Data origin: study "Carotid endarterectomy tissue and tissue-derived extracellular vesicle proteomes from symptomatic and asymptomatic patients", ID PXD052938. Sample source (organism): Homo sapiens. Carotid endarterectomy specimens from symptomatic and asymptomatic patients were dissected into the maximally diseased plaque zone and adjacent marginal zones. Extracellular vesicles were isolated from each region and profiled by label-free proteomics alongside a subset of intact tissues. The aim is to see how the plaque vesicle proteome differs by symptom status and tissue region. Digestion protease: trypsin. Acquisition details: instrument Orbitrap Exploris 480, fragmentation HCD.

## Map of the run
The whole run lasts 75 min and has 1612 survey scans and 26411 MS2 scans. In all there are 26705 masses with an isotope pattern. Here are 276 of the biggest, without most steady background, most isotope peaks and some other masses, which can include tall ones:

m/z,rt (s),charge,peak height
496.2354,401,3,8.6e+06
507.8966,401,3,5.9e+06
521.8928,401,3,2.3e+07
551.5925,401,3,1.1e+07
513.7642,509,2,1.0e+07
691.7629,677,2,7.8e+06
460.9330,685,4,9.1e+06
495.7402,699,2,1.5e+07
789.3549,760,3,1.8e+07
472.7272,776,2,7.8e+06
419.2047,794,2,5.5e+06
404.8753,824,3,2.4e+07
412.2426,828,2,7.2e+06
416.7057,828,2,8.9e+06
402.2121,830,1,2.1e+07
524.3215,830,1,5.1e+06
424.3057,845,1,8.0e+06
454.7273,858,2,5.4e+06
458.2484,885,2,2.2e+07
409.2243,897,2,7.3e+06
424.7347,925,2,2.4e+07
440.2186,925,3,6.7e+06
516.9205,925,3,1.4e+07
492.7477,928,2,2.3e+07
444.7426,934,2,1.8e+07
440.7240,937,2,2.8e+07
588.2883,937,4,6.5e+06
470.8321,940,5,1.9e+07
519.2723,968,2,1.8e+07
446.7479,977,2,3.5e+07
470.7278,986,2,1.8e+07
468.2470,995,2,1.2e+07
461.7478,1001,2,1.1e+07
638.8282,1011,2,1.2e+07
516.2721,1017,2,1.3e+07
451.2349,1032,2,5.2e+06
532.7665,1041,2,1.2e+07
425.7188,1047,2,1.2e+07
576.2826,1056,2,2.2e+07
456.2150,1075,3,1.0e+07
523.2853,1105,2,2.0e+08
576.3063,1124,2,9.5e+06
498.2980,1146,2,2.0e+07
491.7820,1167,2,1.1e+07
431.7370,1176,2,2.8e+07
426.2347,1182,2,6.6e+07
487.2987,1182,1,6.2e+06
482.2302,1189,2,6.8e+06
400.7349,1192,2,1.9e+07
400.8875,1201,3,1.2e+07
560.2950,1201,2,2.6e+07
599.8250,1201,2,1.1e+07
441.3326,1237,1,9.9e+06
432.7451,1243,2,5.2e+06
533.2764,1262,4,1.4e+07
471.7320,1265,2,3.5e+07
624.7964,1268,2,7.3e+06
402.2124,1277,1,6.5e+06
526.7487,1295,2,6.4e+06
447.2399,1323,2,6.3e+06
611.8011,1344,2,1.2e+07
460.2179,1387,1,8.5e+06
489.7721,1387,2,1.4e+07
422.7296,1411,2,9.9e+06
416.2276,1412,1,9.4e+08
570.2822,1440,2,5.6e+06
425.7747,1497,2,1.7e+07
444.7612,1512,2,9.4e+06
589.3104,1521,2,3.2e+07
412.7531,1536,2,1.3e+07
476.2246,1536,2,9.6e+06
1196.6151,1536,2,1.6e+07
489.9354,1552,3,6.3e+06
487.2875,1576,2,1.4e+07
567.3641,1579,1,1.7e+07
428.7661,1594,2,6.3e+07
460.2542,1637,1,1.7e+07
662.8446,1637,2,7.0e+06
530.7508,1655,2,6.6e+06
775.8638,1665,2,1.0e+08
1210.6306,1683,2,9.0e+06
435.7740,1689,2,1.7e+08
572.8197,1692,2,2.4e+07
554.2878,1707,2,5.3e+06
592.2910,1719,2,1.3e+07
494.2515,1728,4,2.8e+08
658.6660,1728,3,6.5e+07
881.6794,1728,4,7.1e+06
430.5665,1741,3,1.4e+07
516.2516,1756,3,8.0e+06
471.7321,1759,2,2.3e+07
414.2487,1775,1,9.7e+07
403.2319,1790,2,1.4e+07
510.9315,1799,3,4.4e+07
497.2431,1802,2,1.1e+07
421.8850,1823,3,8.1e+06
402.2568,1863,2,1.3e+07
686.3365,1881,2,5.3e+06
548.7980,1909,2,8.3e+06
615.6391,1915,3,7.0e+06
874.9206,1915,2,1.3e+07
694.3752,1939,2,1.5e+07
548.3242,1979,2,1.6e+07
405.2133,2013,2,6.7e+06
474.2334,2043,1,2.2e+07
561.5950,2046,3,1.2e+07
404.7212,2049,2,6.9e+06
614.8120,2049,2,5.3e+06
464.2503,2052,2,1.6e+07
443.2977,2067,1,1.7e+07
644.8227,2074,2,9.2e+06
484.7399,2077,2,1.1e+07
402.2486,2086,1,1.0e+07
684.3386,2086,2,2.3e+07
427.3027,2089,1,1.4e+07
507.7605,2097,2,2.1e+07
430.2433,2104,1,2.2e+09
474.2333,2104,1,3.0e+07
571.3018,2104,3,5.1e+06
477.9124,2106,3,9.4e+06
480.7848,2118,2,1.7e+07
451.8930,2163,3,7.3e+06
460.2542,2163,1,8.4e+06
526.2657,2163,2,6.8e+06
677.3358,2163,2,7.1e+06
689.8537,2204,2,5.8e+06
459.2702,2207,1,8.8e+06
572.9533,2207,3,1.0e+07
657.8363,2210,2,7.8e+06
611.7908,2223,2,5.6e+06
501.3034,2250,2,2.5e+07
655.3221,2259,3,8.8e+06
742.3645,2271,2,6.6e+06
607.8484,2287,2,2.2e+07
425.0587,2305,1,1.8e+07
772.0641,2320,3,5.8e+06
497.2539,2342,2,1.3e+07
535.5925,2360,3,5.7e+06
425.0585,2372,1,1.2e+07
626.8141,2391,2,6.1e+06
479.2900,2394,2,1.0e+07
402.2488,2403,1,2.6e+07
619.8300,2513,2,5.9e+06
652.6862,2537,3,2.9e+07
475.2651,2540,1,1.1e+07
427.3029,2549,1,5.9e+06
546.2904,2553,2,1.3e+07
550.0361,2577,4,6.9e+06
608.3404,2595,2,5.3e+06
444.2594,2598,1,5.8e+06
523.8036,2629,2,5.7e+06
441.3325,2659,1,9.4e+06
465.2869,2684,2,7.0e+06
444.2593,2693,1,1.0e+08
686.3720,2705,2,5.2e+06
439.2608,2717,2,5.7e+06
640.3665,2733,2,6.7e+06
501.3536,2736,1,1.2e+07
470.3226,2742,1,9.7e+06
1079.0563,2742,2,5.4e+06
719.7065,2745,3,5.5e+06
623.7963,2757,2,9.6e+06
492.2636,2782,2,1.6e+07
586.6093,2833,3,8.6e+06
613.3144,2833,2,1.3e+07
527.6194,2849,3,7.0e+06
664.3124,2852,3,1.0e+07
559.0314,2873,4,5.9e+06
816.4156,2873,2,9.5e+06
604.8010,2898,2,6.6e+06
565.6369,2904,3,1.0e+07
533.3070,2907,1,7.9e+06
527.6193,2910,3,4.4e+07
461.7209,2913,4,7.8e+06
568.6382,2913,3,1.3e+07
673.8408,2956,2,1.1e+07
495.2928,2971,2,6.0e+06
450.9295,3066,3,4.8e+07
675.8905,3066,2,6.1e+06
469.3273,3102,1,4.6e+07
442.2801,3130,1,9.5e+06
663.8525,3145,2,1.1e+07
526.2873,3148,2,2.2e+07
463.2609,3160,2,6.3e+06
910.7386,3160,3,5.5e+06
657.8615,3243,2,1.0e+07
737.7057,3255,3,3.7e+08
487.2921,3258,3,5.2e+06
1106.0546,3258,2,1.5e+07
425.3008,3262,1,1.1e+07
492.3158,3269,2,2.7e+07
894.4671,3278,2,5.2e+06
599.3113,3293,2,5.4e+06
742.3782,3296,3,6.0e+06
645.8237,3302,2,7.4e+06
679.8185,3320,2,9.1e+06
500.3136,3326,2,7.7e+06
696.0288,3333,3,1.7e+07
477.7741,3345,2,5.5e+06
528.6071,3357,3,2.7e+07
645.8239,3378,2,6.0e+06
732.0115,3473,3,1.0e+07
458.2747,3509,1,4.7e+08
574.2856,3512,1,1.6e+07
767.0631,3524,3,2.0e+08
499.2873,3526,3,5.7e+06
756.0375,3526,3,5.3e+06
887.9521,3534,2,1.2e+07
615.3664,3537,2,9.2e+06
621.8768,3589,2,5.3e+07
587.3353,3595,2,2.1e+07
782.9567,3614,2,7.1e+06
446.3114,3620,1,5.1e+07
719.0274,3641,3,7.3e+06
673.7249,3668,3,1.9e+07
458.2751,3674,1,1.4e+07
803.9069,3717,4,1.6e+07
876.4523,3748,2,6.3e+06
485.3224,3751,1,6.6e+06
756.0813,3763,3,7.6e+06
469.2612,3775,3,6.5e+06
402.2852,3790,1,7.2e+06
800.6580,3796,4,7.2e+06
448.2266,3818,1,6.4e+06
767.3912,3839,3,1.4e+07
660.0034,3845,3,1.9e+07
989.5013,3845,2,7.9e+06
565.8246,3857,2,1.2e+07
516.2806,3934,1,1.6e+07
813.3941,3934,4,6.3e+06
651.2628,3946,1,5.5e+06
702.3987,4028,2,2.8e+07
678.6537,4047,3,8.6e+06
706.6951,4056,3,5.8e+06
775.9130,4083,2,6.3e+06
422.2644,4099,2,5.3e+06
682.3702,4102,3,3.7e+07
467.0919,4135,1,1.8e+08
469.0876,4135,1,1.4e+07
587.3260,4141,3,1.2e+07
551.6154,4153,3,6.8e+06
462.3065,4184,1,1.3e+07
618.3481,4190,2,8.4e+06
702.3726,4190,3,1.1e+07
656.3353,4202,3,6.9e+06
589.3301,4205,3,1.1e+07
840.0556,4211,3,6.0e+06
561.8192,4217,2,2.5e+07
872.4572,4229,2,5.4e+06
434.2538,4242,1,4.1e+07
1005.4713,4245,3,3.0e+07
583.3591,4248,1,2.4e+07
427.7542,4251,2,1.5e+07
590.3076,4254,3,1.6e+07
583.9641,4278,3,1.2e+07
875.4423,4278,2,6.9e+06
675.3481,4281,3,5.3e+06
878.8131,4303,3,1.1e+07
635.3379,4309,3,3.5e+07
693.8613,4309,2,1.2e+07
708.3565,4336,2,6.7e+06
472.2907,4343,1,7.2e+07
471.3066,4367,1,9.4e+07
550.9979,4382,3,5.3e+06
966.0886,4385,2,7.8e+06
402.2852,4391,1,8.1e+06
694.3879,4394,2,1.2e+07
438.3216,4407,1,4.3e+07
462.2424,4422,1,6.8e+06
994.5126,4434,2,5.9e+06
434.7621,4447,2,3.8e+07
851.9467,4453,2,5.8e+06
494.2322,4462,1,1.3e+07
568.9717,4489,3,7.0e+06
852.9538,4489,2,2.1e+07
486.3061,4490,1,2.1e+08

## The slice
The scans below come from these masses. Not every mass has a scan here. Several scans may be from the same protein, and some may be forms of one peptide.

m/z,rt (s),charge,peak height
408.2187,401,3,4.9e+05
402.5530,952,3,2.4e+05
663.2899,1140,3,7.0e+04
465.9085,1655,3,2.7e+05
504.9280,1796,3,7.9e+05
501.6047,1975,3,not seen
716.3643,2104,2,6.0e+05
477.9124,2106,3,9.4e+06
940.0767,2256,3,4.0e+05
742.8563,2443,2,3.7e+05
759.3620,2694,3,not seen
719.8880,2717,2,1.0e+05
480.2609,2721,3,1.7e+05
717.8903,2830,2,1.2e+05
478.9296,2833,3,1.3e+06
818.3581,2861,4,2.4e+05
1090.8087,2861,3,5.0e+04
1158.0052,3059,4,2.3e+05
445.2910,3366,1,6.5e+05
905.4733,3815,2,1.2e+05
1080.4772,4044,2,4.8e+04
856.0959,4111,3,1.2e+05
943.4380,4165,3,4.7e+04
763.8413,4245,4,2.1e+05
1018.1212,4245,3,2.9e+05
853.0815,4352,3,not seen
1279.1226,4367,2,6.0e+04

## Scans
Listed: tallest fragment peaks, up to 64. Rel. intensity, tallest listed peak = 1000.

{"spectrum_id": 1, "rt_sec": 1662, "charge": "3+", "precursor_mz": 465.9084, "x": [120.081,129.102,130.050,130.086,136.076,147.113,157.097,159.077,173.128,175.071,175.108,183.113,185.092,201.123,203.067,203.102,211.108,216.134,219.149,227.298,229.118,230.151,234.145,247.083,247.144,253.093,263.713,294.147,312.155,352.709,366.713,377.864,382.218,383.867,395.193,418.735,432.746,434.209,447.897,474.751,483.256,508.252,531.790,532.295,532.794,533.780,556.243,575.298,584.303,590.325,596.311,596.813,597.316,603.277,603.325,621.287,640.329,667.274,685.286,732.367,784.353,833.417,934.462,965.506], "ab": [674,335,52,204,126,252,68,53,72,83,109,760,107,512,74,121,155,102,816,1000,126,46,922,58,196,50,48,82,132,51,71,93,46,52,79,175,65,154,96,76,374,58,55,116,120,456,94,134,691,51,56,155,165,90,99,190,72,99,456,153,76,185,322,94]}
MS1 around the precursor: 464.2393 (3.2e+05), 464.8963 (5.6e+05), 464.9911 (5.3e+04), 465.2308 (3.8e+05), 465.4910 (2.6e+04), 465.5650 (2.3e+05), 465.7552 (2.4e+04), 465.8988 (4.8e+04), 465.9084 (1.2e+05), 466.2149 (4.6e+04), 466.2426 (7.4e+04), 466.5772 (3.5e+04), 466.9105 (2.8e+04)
Fragment ions:
y2: 234.145
y10²⁺: 584.303
Imm-F: 120.081
a2: 201.123
y9²⁺: 533.780
y8²⁺: 483.256
y1-H2O: 129.102
y1: 147.113
y1-NH3: 130.086
y7²⁺: 418.735
b2-H2O: 211.108
y10-H2O²⁺: 575.298
b3-H2O: 312.155
b2: 229.118
internal TT: 203.102
internal TT-CO: 175.108
internal TT-H2O: 185.092
y2-H2O: 216.134
y8: 965.506
internal DS-CO: 175.071
internal DS: 203.067
Peptide matches:
  EVTTEIRFADSK (confidence 0.99)

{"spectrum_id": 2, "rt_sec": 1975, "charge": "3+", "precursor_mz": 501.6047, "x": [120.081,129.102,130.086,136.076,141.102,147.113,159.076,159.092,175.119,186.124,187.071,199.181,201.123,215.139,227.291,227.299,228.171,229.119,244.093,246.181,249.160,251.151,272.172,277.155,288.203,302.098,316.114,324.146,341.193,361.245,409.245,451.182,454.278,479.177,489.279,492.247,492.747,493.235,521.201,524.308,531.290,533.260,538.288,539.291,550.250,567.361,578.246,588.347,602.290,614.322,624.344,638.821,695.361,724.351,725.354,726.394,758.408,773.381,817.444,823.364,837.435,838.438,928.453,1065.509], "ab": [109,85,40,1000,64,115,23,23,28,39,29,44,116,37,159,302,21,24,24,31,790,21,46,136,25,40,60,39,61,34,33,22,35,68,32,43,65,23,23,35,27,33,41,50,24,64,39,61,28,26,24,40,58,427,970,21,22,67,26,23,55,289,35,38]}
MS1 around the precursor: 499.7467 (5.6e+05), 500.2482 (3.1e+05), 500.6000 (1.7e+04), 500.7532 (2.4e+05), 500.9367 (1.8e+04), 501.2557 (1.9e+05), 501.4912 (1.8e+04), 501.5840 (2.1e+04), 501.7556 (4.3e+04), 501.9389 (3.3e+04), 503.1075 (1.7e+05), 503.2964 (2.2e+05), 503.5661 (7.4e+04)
Fragment ions:
y1: 147.113
y1-H2O: 129.102
y5: 567.361
y3: 341.193
y12²⁺: 695.361
a2: 199.181
y1-NH3: 130.086
y11²⁺: 638.821
y2-H2O: 186.124
y4: 454.278
b7: 823.364
Peptide matches:
  ILDRC[Trioxidation]SSILLHGK (confidence 0.35)

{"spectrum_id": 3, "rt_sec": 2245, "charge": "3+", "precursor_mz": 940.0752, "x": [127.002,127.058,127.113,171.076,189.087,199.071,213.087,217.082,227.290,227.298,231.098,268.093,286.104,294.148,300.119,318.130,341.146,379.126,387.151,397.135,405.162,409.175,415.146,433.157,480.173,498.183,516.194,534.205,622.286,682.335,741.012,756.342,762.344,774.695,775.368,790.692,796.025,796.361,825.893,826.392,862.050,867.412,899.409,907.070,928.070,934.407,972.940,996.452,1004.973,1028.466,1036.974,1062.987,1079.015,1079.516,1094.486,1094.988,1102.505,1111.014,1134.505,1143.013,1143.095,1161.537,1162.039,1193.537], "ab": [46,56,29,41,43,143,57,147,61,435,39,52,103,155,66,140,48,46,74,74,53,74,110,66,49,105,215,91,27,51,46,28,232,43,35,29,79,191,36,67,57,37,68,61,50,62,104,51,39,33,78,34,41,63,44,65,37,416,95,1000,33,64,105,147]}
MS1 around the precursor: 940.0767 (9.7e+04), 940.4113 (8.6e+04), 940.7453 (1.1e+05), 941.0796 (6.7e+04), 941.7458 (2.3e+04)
Fragment ions:
y19²⁺: 1143.013
y19-CH4SO²⁺: 1111.014
b5-H2O: 516.194
y2: 294.148
b2: 217.082
y20²⁺: 1193.537
b2-H2O: 199.071
internal SET: 318.130
b4-H2O: 415.146
y20-CH4SO²⁺ iso1: 1162.039
y16²⁺: 972.940
b3-H2O: 286.104
y19-NH3²⁺: 1134.505
b5: 534.205
y17²⁺: 1036.974
y3: 409.175
y15²⁺: 899.409
y14²⁺ iso1: 826.392
internal SET-H2O: 300.119
b4: 433.157
y18²⁺ iso1: 1094.988
y20-CH4SO²⁺: 1161.537
parent-NH3³⁺: 934.407
internal PD: 213.087
a4: 405.162
y11²⁺: 682.335
internal PDQ: 341.146
y18²⁺: 1094.486
a2: 189.087
internal ET: 231.098
y17-CH4SO²⁺: 1004.973
y15-CH4SO²⁺: 867.412
y14²⁺: 825.893
y13²⁺: 775.368
y17-NH3²⁺: 1028.466
y5: 622.286
Peptide matches:
  ESSETPDQFM[Oxidation]TADETRNLQNVDM[Oxidation]K (confidence 0.99)

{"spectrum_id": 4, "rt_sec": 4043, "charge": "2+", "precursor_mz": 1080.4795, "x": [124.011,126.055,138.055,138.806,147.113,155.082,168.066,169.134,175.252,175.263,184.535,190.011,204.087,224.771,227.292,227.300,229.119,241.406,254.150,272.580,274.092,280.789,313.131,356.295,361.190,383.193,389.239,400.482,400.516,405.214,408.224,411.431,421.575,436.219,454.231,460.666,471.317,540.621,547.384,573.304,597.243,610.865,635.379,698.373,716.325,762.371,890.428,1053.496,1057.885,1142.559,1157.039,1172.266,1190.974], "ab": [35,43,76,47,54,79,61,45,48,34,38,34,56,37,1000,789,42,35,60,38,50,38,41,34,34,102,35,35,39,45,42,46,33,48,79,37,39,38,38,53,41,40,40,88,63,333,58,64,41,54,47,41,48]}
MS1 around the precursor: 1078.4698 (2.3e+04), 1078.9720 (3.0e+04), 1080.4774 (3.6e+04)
Fragment ions:
y6: 762.371
b4: 383.193
y6-CH4SO: 698.373
b5: 454.231
b2: 155.082
y8: 1053.496
b7: 716.325
b3: 254.150
y7: 890.428
y1: 147.113
b5-H2O: 436.219
y3: 389.239
Peptide matches:
  GPVEAFDFDEYQPEM[Oxidation]LEK (confidence 0.90)
  GPVEAFDFDEYQP[Oxidation]EMLEK (confidence 0.10)

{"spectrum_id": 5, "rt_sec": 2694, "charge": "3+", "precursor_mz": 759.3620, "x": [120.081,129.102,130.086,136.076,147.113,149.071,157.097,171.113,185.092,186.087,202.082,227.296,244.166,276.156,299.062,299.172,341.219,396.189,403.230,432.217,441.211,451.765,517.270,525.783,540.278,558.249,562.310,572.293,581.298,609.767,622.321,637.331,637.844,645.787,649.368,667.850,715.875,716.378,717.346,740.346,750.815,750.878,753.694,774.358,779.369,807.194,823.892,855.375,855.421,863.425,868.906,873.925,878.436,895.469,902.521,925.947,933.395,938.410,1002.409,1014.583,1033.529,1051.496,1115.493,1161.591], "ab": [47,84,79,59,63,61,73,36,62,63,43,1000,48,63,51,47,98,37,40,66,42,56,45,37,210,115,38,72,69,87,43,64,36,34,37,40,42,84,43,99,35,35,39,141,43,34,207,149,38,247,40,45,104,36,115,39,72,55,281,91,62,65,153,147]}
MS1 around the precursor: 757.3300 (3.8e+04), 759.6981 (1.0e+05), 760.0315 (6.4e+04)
Fragment ions:
y8: 1002.409
b8: 863.425
b5: 540.278
y9: 1115.493
y7: 855.375
b11: 1161.591
y9²⁺: 558.249
y6: 740.346
y1-H2O: 129.102
b7-H2O: 716.378
y1-NH3: 130.086
b11-H2O²⁺: 572.293
b11²⁺: 581.298
b8²⁺: 432.217
y9-CH4SO: 1051.496
b6: 637.331
y1: 147.113
internal GQ: 186.087
y2: 276.156
b2-H2O: 185.092
b10: 1033.529
y8-CH4SO: 938.410
internal LGQ: 299.172
Imm-F: 120.081
b10²⁺: 517.270
internal PPELGQ: 622.321
b4: 441.211
y15²⁺: 868.906
parent-NH3³⁺: 753.694
b12²⁺: 637.844
internal LG: 171.113
Peptide matches:
  TTTHVPPELGQIM[Oxidation]DSETFEK (confidence 0.99)

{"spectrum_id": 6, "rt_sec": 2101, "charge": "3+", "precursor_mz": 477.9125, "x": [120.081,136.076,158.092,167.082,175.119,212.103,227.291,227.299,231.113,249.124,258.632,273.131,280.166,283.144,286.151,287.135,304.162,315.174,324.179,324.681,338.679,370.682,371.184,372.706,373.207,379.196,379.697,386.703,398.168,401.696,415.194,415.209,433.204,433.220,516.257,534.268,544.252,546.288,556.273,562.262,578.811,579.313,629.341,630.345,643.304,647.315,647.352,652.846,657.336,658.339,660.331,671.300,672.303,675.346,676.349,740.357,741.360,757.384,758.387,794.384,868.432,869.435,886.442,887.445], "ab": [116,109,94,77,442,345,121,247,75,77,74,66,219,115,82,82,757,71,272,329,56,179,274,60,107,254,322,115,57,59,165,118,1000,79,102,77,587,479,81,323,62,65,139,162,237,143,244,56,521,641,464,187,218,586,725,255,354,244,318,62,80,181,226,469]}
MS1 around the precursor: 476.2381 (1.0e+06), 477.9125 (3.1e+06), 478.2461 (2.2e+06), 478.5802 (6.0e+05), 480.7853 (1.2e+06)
Fragment ions:
y3: 433.204
y2: 304.162
b4-H2O: 544.252
b5: 675.346
b5-H2O: 657.336
y4: 546.288
y5: 660.331
y1: 175.119
internal PN: 212.103
b4: 562.262
y6-NH3: 740.357
y6²⁺: 379.196
y6: 757.384
a5: 647.352
y5-NH3: 643.304
b7: 886.442
y6-NH3²⁺: 370.682
y3-H2O: 415.194
b3-H2O: 415.209
Imm-F: 120.081
b6²⁺: 386.703
y1-NH3: 158.092
y2-H2O: 286.151
y2-NH3: 287.135
b9-NH3²⁺: 556.273
b7-H2O: 868.432
b3: 433.220
a2: 249.124
a4: 534.268
Peptide matches:
  EFRELPNIEER (confidence 0.99)

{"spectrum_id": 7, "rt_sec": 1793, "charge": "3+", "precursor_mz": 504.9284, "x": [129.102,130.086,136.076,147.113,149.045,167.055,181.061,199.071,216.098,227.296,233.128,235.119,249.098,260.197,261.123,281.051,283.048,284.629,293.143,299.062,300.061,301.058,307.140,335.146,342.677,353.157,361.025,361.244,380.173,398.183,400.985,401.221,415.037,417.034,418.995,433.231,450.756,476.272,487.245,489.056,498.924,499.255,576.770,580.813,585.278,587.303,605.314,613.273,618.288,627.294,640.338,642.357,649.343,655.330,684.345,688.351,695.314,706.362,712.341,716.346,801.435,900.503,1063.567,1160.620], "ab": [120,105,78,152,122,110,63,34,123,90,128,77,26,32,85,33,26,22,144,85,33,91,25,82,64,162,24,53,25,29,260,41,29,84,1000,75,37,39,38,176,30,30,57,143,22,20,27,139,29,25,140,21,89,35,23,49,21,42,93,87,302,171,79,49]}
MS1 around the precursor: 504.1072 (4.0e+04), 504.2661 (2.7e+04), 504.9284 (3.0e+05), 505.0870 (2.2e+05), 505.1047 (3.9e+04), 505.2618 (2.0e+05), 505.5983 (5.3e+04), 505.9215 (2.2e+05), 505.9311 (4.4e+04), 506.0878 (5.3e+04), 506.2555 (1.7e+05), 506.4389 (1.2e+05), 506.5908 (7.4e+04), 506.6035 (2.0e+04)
Fragment ions:
y7: 801.435
y8: 900.503
b3: 353.157
y1: 147.113
y10²⁺: 580.813
y11-H2O²⁺: 640.338
b5: 613.273
internal PY-CO: 233.128
b2: 216.098
y1-H2O: 129.102
y1-NH3: 130.086
b6: 712.341
y11²⁺: 649.343
internal PY: 261.123
b3-H2O: 335.146
y9: 1063.567
Imm-Y: 136.076
internal HP: 235.119
y11³⁺: 433.231
b10²⁺: 576.770
y3: 361.244
y10: 1160.620
y6: 688.351
y7²⁺: 401.221
y4: 476.272
y8²⁺: 450.756
b2-NH3: 199.071
y2: 260.197
parent-NH3³⁺: 499.255
parent-H2O³⁺: 498.924
b11-H2O²⁺: 618.288
internal HPY: 398.183
y5: 605.314
b11²⁺: 627.294
b5²⁺: 307.140
a6: 684.345
a5: 585.278
b6-NH3: 695.314
y5-H2O: 587.303
Peptide matches:
  SQHPYVLT[Dehydrated]EDTLK (confidence 0.70)

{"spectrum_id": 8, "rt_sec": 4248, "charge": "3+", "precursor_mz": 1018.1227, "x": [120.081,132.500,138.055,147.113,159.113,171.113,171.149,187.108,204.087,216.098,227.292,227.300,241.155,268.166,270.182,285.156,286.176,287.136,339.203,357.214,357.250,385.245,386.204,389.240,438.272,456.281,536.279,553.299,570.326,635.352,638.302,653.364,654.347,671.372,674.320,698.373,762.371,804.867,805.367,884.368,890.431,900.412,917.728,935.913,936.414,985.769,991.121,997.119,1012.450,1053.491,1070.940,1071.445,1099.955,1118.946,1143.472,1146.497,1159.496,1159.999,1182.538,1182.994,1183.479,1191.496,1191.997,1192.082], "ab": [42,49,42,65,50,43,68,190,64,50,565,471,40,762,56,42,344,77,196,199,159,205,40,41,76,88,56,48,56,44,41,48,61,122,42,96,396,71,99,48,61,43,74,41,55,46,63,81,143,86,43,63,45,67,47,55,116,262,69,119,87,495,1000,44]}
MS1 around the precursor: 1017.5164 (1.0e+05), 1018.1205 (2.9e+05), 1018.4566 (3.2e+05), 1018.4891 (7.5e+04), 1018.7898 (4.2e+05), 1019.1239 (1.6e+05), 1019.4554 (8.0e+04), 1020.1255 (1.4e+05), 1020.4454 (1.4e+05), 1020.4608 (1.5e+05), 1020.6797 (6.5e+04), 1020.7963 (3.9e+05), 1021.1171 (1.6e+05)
Against scan 4, this peptide measures about 892.40 Da heavier. Recurring here: that scan's y1, y3, y6, y7 and y8.
Fragment ions:
y20²⁺ iso1: 1191.997
b3-H2O: 268.166
y20²⁺: 1191.496
y6: 762.371
b3: 286.176
y20-CH4SO²⁺ iso1: 1159.999
b4: 385.245
internal SVVA: 357.214
b2: 187.108
a4: 357.250
parent-NH3³⁺: 1012.450
b7: 671.372
y20-NH3²⁺: 1182.994
y20-CH4SO²⁺: 1159.496
y6-CH4SO: 698.373
b5: 456.281
y8: 1053.491
internal ANT: 287.136
b5-H2O: 438.272
y9: 1182.538
y1: 147.113
y17²⁺ iso1: 1071.445
b7-NH3: 654.347
y7: 890.431
b6: 570.326
internal VVA: 270.182
y4: 536.279
a2: 159.113
internal NT: 216.098
b6-NH3: 553.299
b7-H2O: 653.364
internal VA: 171.113
y17²⁺: 1070.940
Imm-F: 120.081
internal VAN: 285.156
y3: 389.240
internal VANT: 386.204
Peptide matches:
  VSVVANTPSGPVEAFDFDEYQPEM[Oxidation]LEK, carrying a potassium ion in place of a proton (+37.956 Da) at an undetermined site (confidence 0.90)

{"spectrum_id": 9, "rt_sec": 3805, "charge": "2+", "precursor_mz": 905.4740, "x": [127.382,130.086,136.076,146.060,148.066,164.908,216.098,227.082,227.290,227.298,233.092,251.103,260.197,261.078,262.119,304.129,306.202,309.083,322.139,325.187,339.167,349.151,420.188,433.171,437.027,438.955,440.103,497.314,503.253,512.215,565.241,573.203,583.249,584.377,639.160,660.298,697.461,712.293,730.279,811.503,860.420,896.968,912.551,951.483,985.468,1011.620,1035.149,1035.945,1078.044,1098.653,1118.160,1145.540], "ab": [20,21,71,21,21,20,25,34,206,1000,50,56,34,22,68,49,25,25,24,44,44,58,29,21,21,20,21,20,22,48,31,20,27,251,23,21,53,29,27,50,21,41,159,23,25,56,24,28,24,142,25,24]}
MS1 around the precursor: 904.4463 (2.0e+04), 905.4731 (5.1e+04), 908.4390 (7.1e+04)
Fragment ions:
y5: 584.377
y8: 912.551
y10: 1098.653
Imm-Y: 136.076
internal SAW[Trp->Kynurenin]: 349.151
b2: 251.103
y9: 1011.620
y6: 697.461
b2-H2O: 233.092
y7: 811.503
b3-H2O: 304.129
b4: 512.215
internal NLP: 325.187
parent-NH3²⁺: 896.968
y2: 260.197
b5-H2O: 565.241
internal SAW[Trp->Kynurenin]A: 420.188
b6: 712.293
b5: 583.249
b3: 322.139
y1-NH3: 130.086
Peptide matches:
  YSAW[Trp->Kynurenin]AESVTNLPQVIK (confidence 0.90)

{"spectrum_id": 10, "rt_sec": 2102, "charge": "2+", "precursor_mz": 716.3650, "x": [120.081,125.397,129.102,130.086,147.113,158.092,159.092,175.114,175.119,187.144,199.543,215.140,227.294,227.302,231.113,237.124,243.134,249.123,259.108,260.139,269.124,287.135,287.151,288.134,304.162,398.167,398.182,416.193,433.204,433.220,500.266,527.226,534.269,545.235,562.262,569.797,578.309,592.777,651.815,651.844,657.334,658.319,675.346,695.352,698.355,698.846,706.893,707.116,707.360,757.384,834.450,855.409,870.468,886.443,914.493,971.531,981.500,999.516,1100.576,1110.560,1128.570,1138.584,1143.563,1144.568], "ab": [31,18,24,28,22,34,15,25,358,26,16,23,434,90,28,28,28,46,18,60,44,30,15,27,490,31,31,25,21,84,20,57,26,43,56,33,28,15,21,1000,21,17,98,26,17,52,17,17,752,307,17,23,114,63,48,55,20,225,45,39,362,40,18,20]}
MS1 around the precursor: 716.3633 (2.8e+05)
The same neutral mass as scan 6, at another charge and at about the same time. Shared peaks include that scan's b3, b4, b5, b7, y1, y2, y3 and y6.
Fragment ions:
y10²⁺: 651.844
parent-H2O²⁺: 707.360
y2: 304.162
b9: 1128.570
y1: 175.119
y6: 757.384
y7: 870.468
b5: 675.346
b3: 433.220
b7: 886.443
b4: 562.262
a2: 249.123
a9: 1100.576
b4-NH3: 545.235
y9-NH3: 1138.584
b9-H2O: 1110.560
y1-NH3: 158.092
y9-NH3²⁺: 569.797
Imm-F: 120.081
y2-NH3: 287.135
internal EL: 243.134
y9²⁺: 578.309
a4: 534.269
b3-NH3: 416.193
internal EL-CO: 215.140
b5-H2O: 657.334
y3: 433.204
b8²⁺: 500.266
b2-H2O: 259.108
b5-NH3: 658.319
Peptide matches:
  EFRELPNIEER (confidence 0.99)

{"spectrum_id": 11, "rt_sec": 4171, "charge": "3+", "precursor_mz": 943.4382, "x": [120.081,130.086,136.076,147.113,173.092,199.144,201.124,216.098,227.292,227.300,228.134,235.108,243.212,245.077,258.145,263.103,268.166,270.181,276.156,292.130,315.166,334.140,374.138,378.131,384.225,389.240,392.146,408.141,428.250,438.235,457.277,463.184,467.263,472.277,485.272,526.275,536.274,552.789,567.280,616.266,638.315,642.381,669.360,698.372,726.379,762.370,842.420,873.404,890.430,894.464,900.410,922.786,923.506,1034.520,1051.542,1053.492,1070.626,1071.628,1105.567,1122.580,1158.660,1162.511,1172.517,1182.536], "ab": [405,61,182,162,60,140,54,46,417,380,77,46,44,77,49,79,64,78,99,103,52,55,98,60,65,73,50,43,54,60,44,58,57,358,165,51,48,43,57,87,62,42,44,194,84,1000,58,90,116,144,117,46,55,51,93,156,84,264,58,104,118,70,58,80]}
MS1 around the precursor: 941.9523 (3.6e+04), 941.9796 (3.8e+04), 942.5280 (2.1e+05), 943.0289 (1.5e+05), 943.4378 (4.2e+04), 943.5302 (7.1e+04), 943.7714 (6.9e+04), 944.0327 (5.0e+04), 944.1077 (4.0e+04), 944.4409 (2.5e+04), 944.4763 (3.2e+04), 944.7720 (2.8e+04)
Compared with scan 4, the neutral mass is about 668.35 Da heavier. Recurring here: scan 4's y1, y3, y6, y7 and y8. Shifted by that mass: scan 4's b4 to 1051.542 (b11 here), b5 to 1122.580 (b12 here).
Fragment ions:
y6: 762.370
Imm-F: 120.081
y4-CH4SO: 472.277
y6-CH4SO: 698.372
Imm-Y: 136.076
b5: 485.272
y1: 147.113
y8: 1053.492
b2: 199.144
y7: 890.430
b12: 1122.580
internal YQ: 292.130
y2: 276.156
internal PEM[Oxidation]: 374.138
b11: 1051.542
y7-NH3: 873.404
internal PEM[Oxidation]LE: 616.266
b8: 726.379
y9: 1182.536
internal FD: 263.103
b3: 270.181
internal DE: 245.077
y3: 389.240
b4: 384.225
y1-NH3: 130.086
internal DFD: 378.131
internal PSGPV: 438.235
y20²⁺: 1172.517
internal EAFD: 463.184
internal PSGPVE: 567.280
b5-H2O: 467.263
internal AFD: 334.140
b11-NH3: 1034.520
internal FDE: 392.146
y2-H2O: 258.145
y4: 536.274
internal FD-CO: 235.108
internal NT: 216.098
a5: 457.277
b7: 669.360
internal DEY: 408.141
Peptide matches:
  VVANTPSGPVEAFDFDEYQPEM[Oxidation]LEK (confidence 0.98)

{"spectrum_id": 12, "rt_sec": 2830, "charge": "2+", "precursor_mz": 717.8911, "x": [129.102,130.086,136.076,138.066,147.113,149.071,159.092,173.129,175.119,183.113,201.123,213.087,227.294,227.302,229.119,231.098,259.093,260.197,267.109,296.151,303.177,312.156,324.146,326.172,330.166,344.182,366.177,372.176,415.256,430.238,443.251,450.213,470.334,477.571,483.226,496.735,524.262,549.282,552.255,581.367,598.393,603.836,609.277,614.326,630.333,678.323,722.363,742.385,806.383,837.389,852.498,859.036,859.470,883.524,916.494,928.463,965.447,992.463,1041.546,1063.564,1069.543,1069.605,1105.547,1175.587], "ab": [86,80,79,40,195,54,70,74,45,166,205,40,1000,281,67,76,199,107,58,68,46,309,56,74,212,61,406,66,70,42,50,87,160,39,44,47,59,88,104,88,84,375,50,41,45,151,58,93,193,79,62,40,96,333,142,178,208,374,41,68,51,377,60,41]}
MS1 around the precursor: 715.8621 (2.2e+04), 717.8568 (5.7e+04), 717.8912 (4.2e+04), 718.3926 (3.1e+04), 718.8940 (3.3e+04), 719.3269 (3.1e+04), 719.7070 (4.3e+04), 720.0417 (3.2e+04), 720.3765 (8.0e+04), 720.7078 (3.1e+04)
Fragment ions:
b3: 366.177
y9: 1069.605
y10²⁺: 603.836
y8: 883.524
b8: 965.447
a2: 201.123
y1: 147.113
y4: 470.334
y2: 260.197
b4: 552.255
y5-NH3: 581.367
y1-H2O: 129.102
y5: 598.393
y1-NH3: 130.086
b7: 837.389
Imm-W: 159.092
b2: 229.119
a4: 524.262
b6: 722.363
b5: 609.277
b8²⁺: 483.226
b10: 1175.587
Peptide matches:
  VEHWGLDQPLLK (confidence 0.99)
Looks chimeric with: VTEIWQEVM[Oxidation]QR (2+, m/z 717.86): y1 175.119, y2 303.177, b3 330.166, b4 443.251, y3 450.213, y4 549.282, y5 678.323, y6 806.383, y7 992.463, y8 1105.547

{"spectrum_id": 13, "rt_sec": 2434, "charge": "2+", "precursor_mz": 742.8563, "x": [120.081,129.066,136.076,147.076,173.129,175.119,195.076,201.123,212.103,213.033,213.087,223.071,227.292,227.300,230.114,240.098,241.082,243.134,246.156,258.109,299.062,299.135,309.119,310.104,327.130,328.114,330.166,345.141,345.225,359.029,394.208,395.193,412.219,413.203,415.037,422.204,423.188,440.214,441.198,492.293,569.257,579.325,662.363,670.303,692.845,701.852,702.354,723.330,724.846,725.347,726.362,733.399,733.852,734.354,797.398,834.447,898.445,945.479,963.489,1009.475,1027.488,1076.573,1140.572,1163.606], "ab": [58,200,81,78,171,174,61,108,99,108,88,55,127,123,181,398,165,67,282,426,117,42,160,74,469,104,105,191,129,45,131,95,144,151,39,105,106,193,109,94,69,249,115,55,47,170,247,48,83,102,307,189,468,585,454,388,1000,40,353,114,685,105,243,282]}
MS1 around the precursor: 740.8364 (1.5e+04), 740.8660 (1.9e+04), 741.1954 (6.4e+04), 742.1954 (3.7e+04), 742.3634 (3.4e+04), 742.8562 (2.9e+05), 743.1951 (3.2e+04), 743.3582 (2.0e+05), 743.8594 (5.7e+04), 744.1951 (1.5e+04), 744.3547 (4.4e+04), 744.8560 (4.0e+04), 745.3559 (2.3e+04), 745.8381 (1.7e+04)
Fragment ions:
y8: 898.445
y9: 1027.488
parent-H2O²⁺ iso1: 734.354
b3-H2O: 327.130
parent-H2O²⁺: 733.852
y7: 797.398
b2: 258.109
b2-H2O: 240.098
y8-CH4SO: 834.447
y9-CH4SO: 963.489
y6: 726.362
y2: 246.156
y11-CH4SO: 1163.606
y5: 579.325
y10: 1140.572
b4-H2O: 440.214
b3: 345.141
y7-CH4SO: 733.399
a2: 230.114
y1: 175.119
internal SL-CO: 173.129
b2-NH3: 241.082
y3: 345.225
y6-CH4SO: 662.363
y9-H2O: 1009.475
b4-NH3: 441.198
internal SL: 201.123
y10-CH4SO: 1076.573
internal Q[Deamidated]SL: 330.166
b3-NH3: 328.114
y4: 492.293
b5-H2O: 569.257
internal LE: 243.134
Imm-F: 120.081
b6-H2O: 670.303
Peptide matches:
  QQ[Deamidated]SLETAM[Oxidation]SFVAR (confidence 0.50)
  Q[Deamidated]QSLETAM[Oxidation]SFVAR (confidence 0.45)

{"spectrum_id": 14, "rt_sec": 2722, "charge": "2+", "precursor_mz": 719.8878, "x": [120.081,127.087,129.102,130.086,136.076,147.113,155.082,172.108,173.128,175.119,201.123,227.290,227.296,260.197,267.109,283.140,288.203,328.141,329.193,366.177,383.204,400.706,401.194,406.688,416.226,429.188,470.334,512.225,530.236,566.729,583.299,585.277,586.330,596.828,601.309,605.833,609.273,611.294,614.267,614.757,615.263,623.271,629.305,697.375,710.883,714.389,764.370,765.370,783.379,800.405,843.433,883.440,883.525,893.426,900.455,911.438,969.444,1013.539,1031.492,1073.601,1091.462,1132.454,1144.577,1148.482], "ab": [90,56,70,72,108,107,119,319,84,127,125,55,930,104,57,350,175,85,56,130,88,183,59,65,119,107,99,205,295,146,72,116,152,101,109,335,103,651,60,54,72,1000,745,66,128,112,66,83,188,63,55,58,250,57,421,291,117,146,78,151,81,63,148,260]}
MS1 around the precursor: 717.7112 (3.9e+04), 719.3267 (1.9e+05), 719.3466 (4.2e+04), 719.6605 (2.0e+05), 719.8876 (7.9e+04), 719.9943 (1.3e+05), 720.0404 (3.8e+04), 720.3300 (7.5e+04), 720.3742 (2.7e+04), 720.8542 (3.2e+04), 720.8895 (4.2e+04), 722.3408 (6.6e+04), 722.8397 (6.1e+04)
Compared with scan 12, this peptide measures about 3.99 Da heavier. Shared peaks include scan 12's b3, y1, y2, y4 and y8. Moved by the same mass, divided by the ion's charge: scan 12's b8 to 969.444, y9 to 1073.601, y10²⁺ to 605.833.
Fragment ions:
y10²⁺: 605.833
y8: 883.525
y9: 1073.601
b3: 366.177
parent-H2O²⁺: 710.883
a2: 201.123
b8: 969.444
y1: 147.113
y2: 260.197
y10-H2O²⁺: 596.828
y4: 470.334
y1-NH3: 130.086
y1-H2O: 129.102
Peptide matches:
  VEHW[Trp->Kynurenin]GLDQPLLK (confidence 0.90)

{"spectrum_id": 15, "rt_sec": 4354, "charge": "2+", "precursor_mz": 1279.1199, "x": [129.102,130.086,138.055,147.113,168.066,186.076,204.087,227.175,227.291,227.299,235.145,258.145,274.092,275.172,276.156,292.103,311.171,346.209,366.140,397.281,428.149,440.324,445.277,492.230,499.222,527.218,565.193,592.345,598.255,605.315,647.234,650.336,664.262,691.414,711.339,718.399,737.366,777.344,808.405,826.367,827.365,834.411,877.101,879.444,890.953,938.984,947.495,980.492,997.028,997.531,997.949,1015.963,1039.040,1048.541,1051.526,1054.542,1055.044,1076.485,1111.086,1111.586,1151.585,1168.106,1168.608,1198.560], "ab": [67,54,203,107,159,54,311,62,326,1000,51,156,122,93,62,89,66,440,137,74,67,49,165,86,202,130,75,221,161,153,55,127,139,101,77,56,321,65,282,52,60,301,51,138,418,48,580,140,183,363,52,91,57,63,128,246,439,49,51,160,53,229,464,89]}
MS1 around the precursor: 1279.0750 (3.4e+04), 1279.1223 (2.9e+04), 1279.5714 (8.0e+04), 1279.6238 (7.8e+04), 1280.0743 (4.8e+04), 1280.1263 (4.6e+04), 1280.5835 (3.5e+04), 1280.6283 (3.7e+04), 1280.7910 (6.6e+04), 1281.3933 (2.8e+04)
Fragment ions:
y17²⁺: 947.495
y21²⁺ iso1: 1168.608
y3: 346.209
y19²⁺ iso1: 1055.044
y16²⁺: 890.953
y18²⁺ iso1: 997.531
y15²⁺: 834.411
y19²⁺: 1054.542
y21²⁺: 1168.106
y5: 592.345
y18²⁺: 997.028
y4: 445.277
y2-NH3: 258.145
b6: 664.262
y1: 147.113
y6: 691.414
y2: 275.172
b5: 565.193
y1-H2O: 129.102
b7: 777.344
y9: 1048.541
b6-NH3: 647.234
y1-NH3: 130.086
y20²⁺: 1111.086
y17-NH3²⁺: 938.984
Peptide matches:
  AC[Trioxidation]NLDVILGFDGSRDQNVFVAQK (confidence 0.85)

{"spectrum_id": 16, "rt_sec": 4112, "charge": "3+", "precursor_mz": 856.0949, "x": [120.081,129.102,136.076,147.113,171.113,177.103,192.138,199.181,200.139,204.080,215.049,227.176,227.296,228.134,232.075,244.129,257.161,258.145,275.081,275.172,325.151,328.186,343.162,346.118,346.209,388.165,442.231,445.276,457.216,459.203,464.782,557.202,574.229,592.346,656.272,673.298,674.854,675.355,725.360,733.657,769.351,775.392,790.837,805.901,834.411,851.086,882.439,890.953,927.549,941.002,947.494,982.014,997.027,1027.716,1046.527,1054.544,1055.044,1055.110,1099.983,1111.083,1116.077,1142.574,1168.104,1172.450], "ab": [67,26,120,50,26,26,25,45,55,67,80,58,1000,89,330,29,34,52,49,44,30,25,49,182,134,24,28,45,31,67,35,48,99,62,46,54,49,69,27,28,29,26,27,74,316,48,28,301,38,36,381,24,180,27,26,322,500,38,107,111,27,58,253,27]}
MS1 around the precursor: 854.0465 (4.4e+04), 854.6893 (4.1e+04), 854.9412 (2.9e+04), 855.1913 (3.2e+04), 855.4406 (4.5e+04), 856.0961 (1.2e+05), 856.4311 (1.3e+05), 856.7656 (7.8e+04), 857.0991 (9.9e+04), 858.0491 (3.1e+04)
Relative to scan 15, the neutral mass is about 9.04 Da heavier. Shared peaks include that scan's y5, y15²⁺, y16²⁺, y17²⁺, y18²⁺, y19²⁺, y20²⁺ and y21²⁺. Shifted by that mass: scan 15's b5 to 574.229, b6 to 673.298.
Fragment ions:
y19²⁺ iso1: 1055.044
y17²⁺: 947.494
b2: 232.075
y19²⁺: 1054.544
y15²⁺: 834.411
y16²⁺: 890.953
y21²⁺: 1168.104
b3: 346.118
y18²⁺: 997.027
y3: 346.209
y20²⁺: 1111.083
b5: 574.229
internal NL: 228.134
y14²⁺: 805.901
y12²⁺ iso1: 675.355
a2: 204.080
Imm-F: 120.081
b4: 459.203
y5: 592.346
internal IL: 227.176
internal NL-CO: 200.139
b6: 673.298
y2-NH3: 258.145
y1: 147.113
y12²⁺: 674.854
internal NLD: 343.162
internal C[Carbamidomethyl]N: 275.081
b5-NH3: 557.202
b6-NH3: 656.272
y4: 445.276
internal IL-CO: 199.181
y2: 275.172
y2-H2O: 257.161
b7-NH3: 769.351
internal NLDV: 442.231
b8-NH3: 882.439
internal LG: 171.113
y1-H2O: 129.102
internal LDV: 328.186
internal C[Carbamidomethyl]NL: 388.165
Peptide matches:
  AC[Carbamidomethyl]NLDVILGFDGSRDQNVFVAQK (confidence 0.99)

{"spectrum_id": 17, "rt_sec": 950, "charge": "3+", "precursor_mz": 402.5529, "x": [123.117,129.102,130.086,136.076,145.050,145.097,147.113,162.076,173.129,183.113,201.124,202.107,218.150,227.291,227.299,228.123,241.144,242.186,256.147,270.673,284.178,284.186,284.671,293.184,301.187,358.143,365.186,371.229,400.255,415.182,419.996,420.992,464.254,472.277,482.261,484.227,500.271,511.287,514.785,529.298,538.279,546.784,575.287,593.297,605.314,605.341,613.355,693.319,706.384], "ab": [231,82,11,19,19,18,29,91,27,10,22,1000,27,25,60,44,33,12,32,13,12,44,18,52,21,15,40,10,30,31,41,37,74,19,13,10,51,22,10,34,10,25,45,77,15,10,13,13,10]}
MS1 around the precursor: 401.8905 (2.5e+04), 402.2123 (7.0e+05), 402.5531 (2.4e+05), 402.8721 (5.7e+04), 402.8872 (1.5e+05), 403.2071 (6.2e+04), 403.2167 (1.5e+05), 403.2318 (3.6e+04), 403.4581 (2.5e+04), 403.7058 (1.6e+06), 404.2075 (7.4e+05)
Fragment ions:
y1-H2O: 129.102
y5: 593.297
y4: 464.254
b4: 500.271
y5-H2O: 575.287
y3: 365.186
y5-CH4SO: 529.298
y4-CH4SO: 400.255
y1: 147.113
y2: 218.150
y9²⁺: 546.784
y2-NH3: 201.124
y3-CH4SO: 301.187
a4: 472.277
b4-H2O: 482.261
b5: 613.355
b2: 242.186
y1-NH3: 130.086
y6: 706.384
y9-CH4SO²⁺: 514.785
b3: 371.229
Peptide matches:
  LKEEIEVM[Oxidation]AK (confidence 0.99)

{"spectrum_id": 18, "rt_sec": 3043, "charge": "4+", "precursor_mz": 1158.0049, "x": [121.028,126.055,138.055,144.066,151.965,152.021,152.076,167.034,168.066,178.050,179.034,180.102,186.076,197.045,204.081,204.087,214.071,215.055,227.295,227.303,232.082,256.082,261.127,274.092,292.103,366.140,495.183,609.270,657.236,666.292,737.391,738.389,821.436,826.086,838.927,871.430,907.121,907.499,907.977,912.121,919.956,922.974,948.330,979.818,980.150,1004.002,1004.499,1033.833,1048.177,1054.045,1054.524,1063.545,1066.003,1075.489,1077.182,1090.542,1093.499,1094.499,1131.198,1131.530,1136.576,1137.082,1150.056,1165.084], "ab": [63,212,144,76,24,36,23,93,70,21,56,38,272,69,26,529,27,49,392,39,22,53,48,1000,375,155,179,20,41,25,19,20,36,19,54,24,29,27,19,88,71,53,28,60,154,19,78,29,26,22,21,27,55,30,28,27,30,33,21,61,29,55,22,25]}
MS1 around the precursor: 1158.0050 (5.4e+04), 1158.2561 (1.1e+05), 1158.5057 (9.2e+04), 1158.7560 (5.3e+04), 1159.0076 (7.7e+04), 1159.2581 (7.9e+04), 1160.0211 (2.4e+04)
Fragment ions: no ion series assigned
Peptide matches: unassigned

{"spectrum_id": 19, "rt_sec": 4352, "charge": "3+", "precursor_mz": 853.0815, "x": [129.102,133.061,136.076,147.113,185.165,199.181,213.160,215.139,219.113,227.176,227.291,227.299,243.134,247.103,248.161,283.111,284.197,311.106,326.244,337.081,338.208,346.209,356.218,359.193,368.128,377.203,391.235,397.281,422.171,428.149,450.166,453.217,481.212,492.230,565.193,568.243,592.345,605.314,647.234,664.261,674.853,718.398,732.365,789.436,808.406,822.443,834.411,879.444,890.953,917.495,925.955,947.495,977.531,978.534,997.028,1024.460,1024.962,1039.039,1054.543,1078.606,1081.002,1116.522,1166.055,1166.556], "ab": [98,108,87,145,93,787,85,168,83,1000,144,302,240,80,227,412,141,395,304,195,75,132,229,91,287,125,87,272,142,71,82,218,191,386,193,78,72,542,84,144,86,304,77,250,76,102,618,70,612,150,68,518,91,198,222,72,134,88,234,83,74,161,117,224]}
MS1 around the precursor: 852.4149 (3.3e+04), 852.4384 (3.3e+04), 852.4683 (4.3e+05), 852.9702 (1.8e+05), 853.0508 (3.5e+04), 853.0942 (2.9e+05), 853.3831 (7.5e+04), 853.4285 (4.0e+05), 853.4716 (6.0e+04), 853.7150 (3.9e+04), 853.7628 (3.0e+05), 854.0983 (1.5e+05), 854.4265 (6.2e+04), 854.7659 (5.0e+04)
The same neutral mass as scan 15, in a different charge state and at about the same time. Shared peaks include that scan's y1, y3, y5, y15²⁺, y16²⁺, y17²⁺, y18²⁺ and y19²⁺.
Fragment ions:
y15²⁺: 834.411
y16²⁺: 890.953
y17²⁺: 947.495
internal VIL: 326.244
y19²⁺: 1054.543
y18²⁺: 997.028
b3: 337.081
b5: 565.193
y1: 147.113
b6: 664.261
a4: 422.171
internal ILG: 284.197
y3: 346.209
y1-H2O: 129.102
y12²⁺: 674.853
b6-NH3: 647.234
b4: 450.166
y13²⁺: 732.365
y5: 592.345
Peptide matches:
  AC[Trioxidation]NLDVILGFDGSRDQNVFVAQK (confidence 0.85)

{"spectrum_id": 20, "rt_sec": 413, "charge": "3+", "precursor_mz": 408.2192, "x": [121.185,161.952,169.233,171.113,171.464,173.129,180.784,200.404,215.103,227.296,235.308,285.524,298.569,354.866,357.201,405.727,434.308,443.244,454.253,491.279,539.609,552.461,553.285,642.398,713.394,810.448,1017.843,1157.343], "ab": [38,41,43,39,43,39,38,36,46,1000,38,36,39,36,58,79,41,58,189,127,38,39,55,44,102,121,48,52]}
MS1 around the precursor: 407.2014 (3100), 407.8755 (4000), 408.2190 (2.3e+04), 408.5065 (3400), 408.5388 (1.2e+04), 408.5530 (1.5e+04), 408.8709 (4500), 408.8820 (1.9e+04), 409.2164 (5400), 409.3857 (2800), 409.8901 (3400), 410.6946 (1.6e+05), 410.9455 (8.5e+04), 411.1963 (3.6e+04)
Fragment ions:
y8²⁺: 454.253
y7: 810.448
y6: 713.394
y7²⁺: 405.727
y6²⁺: 357.201
y10-H2O²⁺: 553.285
b2: 215.103
Peptide matches:
  VDTPPPSRPEK (confidence 0.90)

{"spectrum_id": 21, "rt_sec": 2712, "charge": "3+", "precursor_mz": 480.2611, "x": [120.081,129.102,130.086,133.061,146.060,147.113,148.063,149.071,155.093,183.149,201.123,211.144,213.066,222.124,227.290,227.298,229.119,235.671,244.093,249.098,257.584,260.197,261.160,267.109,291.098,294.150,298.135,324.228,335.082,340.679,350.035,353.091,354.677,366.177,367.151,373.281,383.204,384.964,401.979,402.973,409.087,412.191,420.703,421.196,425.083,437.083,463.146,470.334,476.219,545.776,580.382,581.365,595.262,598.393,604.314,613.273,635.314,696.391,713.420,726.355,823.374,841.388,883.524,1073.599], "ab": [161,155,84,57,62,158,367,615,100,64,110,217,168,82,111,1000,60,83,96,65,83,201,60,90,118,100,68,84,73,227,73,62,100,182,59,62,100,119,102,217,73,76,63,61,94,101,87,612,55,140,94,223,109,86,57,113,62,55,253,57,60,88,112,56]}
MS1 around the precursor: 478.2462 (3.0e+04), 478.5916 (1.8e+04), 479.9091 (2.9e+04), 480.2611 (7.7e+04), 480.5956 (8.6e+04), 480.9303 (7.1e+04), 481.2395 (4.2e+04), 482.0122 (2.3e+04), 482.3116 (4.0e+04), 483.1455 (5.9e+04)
The same neutral mass as scan 14, in a different charge state and at about the same time. Shared peaks include that scan's b3, y1, y2, y4, y8 and y9.
Fragment ions:
y4: 470.334
y6: 713.420
y5-NH3: 581.365
y2: 260.197
b3: 366.177
y1: 147.113
y1-H2O: 129.102
b5: 613.273
y8: 883.524
a2: 201.123
b5-H2O: 595.262
b6-H2O²⁺: 354.677
b7: 841.388
y5: 598.393
internal PLL: 324.228
y1-NH3: 130.086
y4²⁺: 235.671
b7-H2O²⁺: 412.191
b5-H2O²⁺: 298.135
y3: 373.281
b7²⁺: 421.196
b2: 229.119
b7-H2O: 823.374
b6: 726.355
y9: 1073.599
b8-H2O²⁺: 476.219
y6-NH3: 696.391
Peptide matches:
  VEHW[Trp->Kynurenin]GLDQPLLK (confidence 0.90)

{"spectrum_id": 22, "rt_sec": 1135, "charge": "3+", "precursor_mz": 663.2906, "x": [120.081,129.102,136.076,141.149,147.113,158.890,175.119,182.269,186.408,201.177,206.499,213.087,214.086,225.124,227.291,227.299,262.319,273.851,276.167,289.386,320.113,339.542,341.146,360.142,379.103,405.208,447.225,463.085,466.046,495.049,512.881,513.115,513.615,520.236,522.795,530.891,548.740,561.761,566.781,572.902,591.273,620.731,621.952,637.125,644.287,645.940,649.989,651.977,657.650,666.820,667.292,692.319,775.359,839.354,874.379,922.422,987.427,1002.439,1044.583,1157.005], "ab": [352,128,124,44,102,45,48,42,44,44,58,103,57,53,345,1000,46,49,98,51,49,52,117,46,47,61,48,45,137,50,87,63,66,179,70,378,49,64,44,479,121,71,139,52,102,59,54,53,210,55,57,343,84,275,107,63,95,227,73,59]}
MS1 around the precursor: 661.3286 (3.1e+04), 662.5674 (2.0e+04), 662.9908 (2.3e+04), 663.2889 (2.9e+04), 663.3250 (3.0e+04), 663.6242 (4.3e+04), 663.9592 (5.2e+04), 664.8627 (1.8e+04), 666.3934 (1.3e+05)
Fragment ions:
Imm-F: 120.081
y6: 692.319
y7: 839.354
b9: 1002.439
y4: 520.236
y5: 591.273
internal PDQ: 341.146
b8: 874.379
b6-H2O: 644.287
y2: 276.167
y7-CH4SO: 775.359
y8-CH4SO: 922.422
y3: 405.208
y9-H2O²⁺: 548.740
y1: 175.119
Peptide matches:
  KESSETPDQFM[Oxidation]TADETR (confidence 0.99)

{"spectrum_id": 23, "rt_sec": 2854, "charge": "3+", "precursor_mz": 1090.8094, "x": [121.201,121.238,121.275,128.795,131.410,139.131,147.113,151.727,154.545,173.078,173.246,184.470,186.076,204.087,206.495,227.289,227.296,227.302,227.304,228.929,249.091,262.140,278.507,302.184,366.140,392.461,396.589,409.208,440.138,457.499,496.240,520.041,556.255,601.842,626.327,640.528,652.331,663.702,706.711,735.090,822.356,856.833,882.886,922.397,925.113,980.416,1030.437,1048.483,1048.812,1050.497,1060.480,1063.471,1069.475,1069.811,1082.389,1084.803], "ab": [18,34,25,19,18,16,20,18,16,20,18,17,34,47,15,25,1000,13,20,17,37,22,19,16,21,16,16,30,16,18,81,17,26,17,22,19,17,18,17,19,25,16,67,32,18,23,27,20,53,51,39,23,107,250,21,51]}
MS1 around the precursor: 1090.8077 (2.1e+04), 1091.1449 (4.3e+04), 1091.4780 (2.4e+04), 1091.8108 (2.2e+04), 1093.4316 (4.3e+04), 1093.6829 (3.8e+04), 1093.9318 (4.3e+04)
Fragment ions:
parent-CH4SO³⁺ iso1: 1069.811
parent-CH4SO³⁺: 1069.475
y4: 496.240
y16²⁺: 882.886
parent-H2O³⁺: 1084.803
y19²⁺: 1060.480
b2: 249.091
b15²⁺: 922.397
y3: 409.208
b17²⁺: 1030.437
b5: 556.255
b13²⁺: 822.356
y2: 262.140
y1: 147.113
y6: 652.331
Peptide matches:
  M[Oxidation]TVAHM[Oxidation]WFDNQIHEADTTENQSGVSFDK (confidence 0.90)

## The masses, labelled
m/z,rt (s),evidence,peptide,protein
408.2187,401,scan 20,VDTPPPSRPEK,COL6A3
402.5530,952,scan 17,LKEEIEVM[Oxidation]AK,ZMPSTE24
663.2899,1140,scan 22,KESSETPDQFM[Oxidation]TADETR,CD44
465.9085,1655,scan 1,EVTTEIRFADSK,COL6A3
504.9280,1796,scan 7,SQHPYVLT[Dehydrated]EDTLK (uncertain),"COL6A3, if the peptide is right"
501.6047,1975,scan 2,ILDRC[Trioxidation]SSILLHGK (only a guess),"ATP1A1, if the peptide is right"
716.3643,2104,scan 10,EFRELPNIEER,COL6A3
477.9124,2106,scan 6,EFRELPNIEER,COL6A3
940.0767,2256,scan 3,ESSETPDQFM[Oxidation]TADETRNLQNVDM[Oxidation]K,CD44
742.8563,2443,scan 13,QQ[Deamidated]SLETAM[Oxidation]SFVAR (site uncertain),COL6A3
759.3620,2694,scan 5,TTTHVPPELGQIM[Oxidation]DSETFEK,ZMPSTE24
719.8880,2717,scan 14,VEHW[Trp->Kynurenin]GLDQPLLK,HLA-DPA1
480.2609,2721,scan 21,VEHW[Trp->Kynurenin]GLDQPLLK,HLA-DPA1
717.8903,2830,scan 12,VEHWGLDQPLLK,HLA-DPA1
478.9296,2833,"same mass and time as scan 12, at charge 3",VEHWGLDQPLLK,HLA-DPA1
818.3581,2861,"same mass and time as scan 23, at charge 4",M[Oxidation]TVAHM[Oxidation]WFDNQIHEADTTENQSGVSFDK,ATP1A1
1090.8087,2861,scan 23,M[Oxidation]TVAHM[Oxidation]WFDNQIHEADTTENQSGVSFDK,ATP1A1
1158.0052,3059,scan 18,no label,-
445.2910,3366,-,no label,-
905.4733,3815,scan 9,YSAW[Trp->Kynurenin]AESVTNLPQVIK,C7
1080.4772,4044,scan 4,GPVEAFDFDEYQPEM[Oxidation]LEK (site uncertain),COL6A3
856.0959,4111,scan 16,AC[Carbamidomethyl]NLDVILGFDGSRDQNVFVAQK,COL6A3
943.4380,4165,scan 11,VVANTPSGPVEAFDFDEYQPEM[Oxidation]LEK,COL6A3
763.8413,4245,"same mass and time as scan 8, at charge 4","VSVVANTPSGPVEAFDFDEYQPEM[Oxidation]LEK plus a potassium ion in place of a proton (+37.956 Da), site not determined",COL6A3
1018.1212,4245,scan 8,"VSVVANTPSGPVEAFDFDEYQPEM[Oxidation]LEK and a potassium ion in place of a proton (+37.956 Da), position not fixed by the fragments",COL6A3
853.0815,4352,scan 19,AC[Trioxidation]NLDVILGFDGSRDQNVFVAQK,COL6A3
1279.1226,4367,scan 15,AC[Trioxidation]NLDVILGFDGSRDQNVFVAQK,COL6A3

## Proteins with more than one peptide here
- Scans 1, 4, 6, 8, 10, 11, 13, 15, 16, 19 and 20: 8 peptides of Collagen alpha-3(VI) chain (COL6A3, P12111). These scans cover residues 1598-1608, 1625-1635, 1834-1856, 1887-1913, 2453-2464 and 2484-2496 of its 3177 residues. Scan 7 may belong here too.
- Scans 3 and 22: 2 peptides of CD44 antigen (CD44, P16070). These scans cover residues 715-739 of its 742 residues.
- Scans 5 and 17: 2 peptides of CAAX prenyl protease 1 homolog (ZMPSTE24, O75844). These scans cover residues 47-66 and 234-243 of its 475 residues.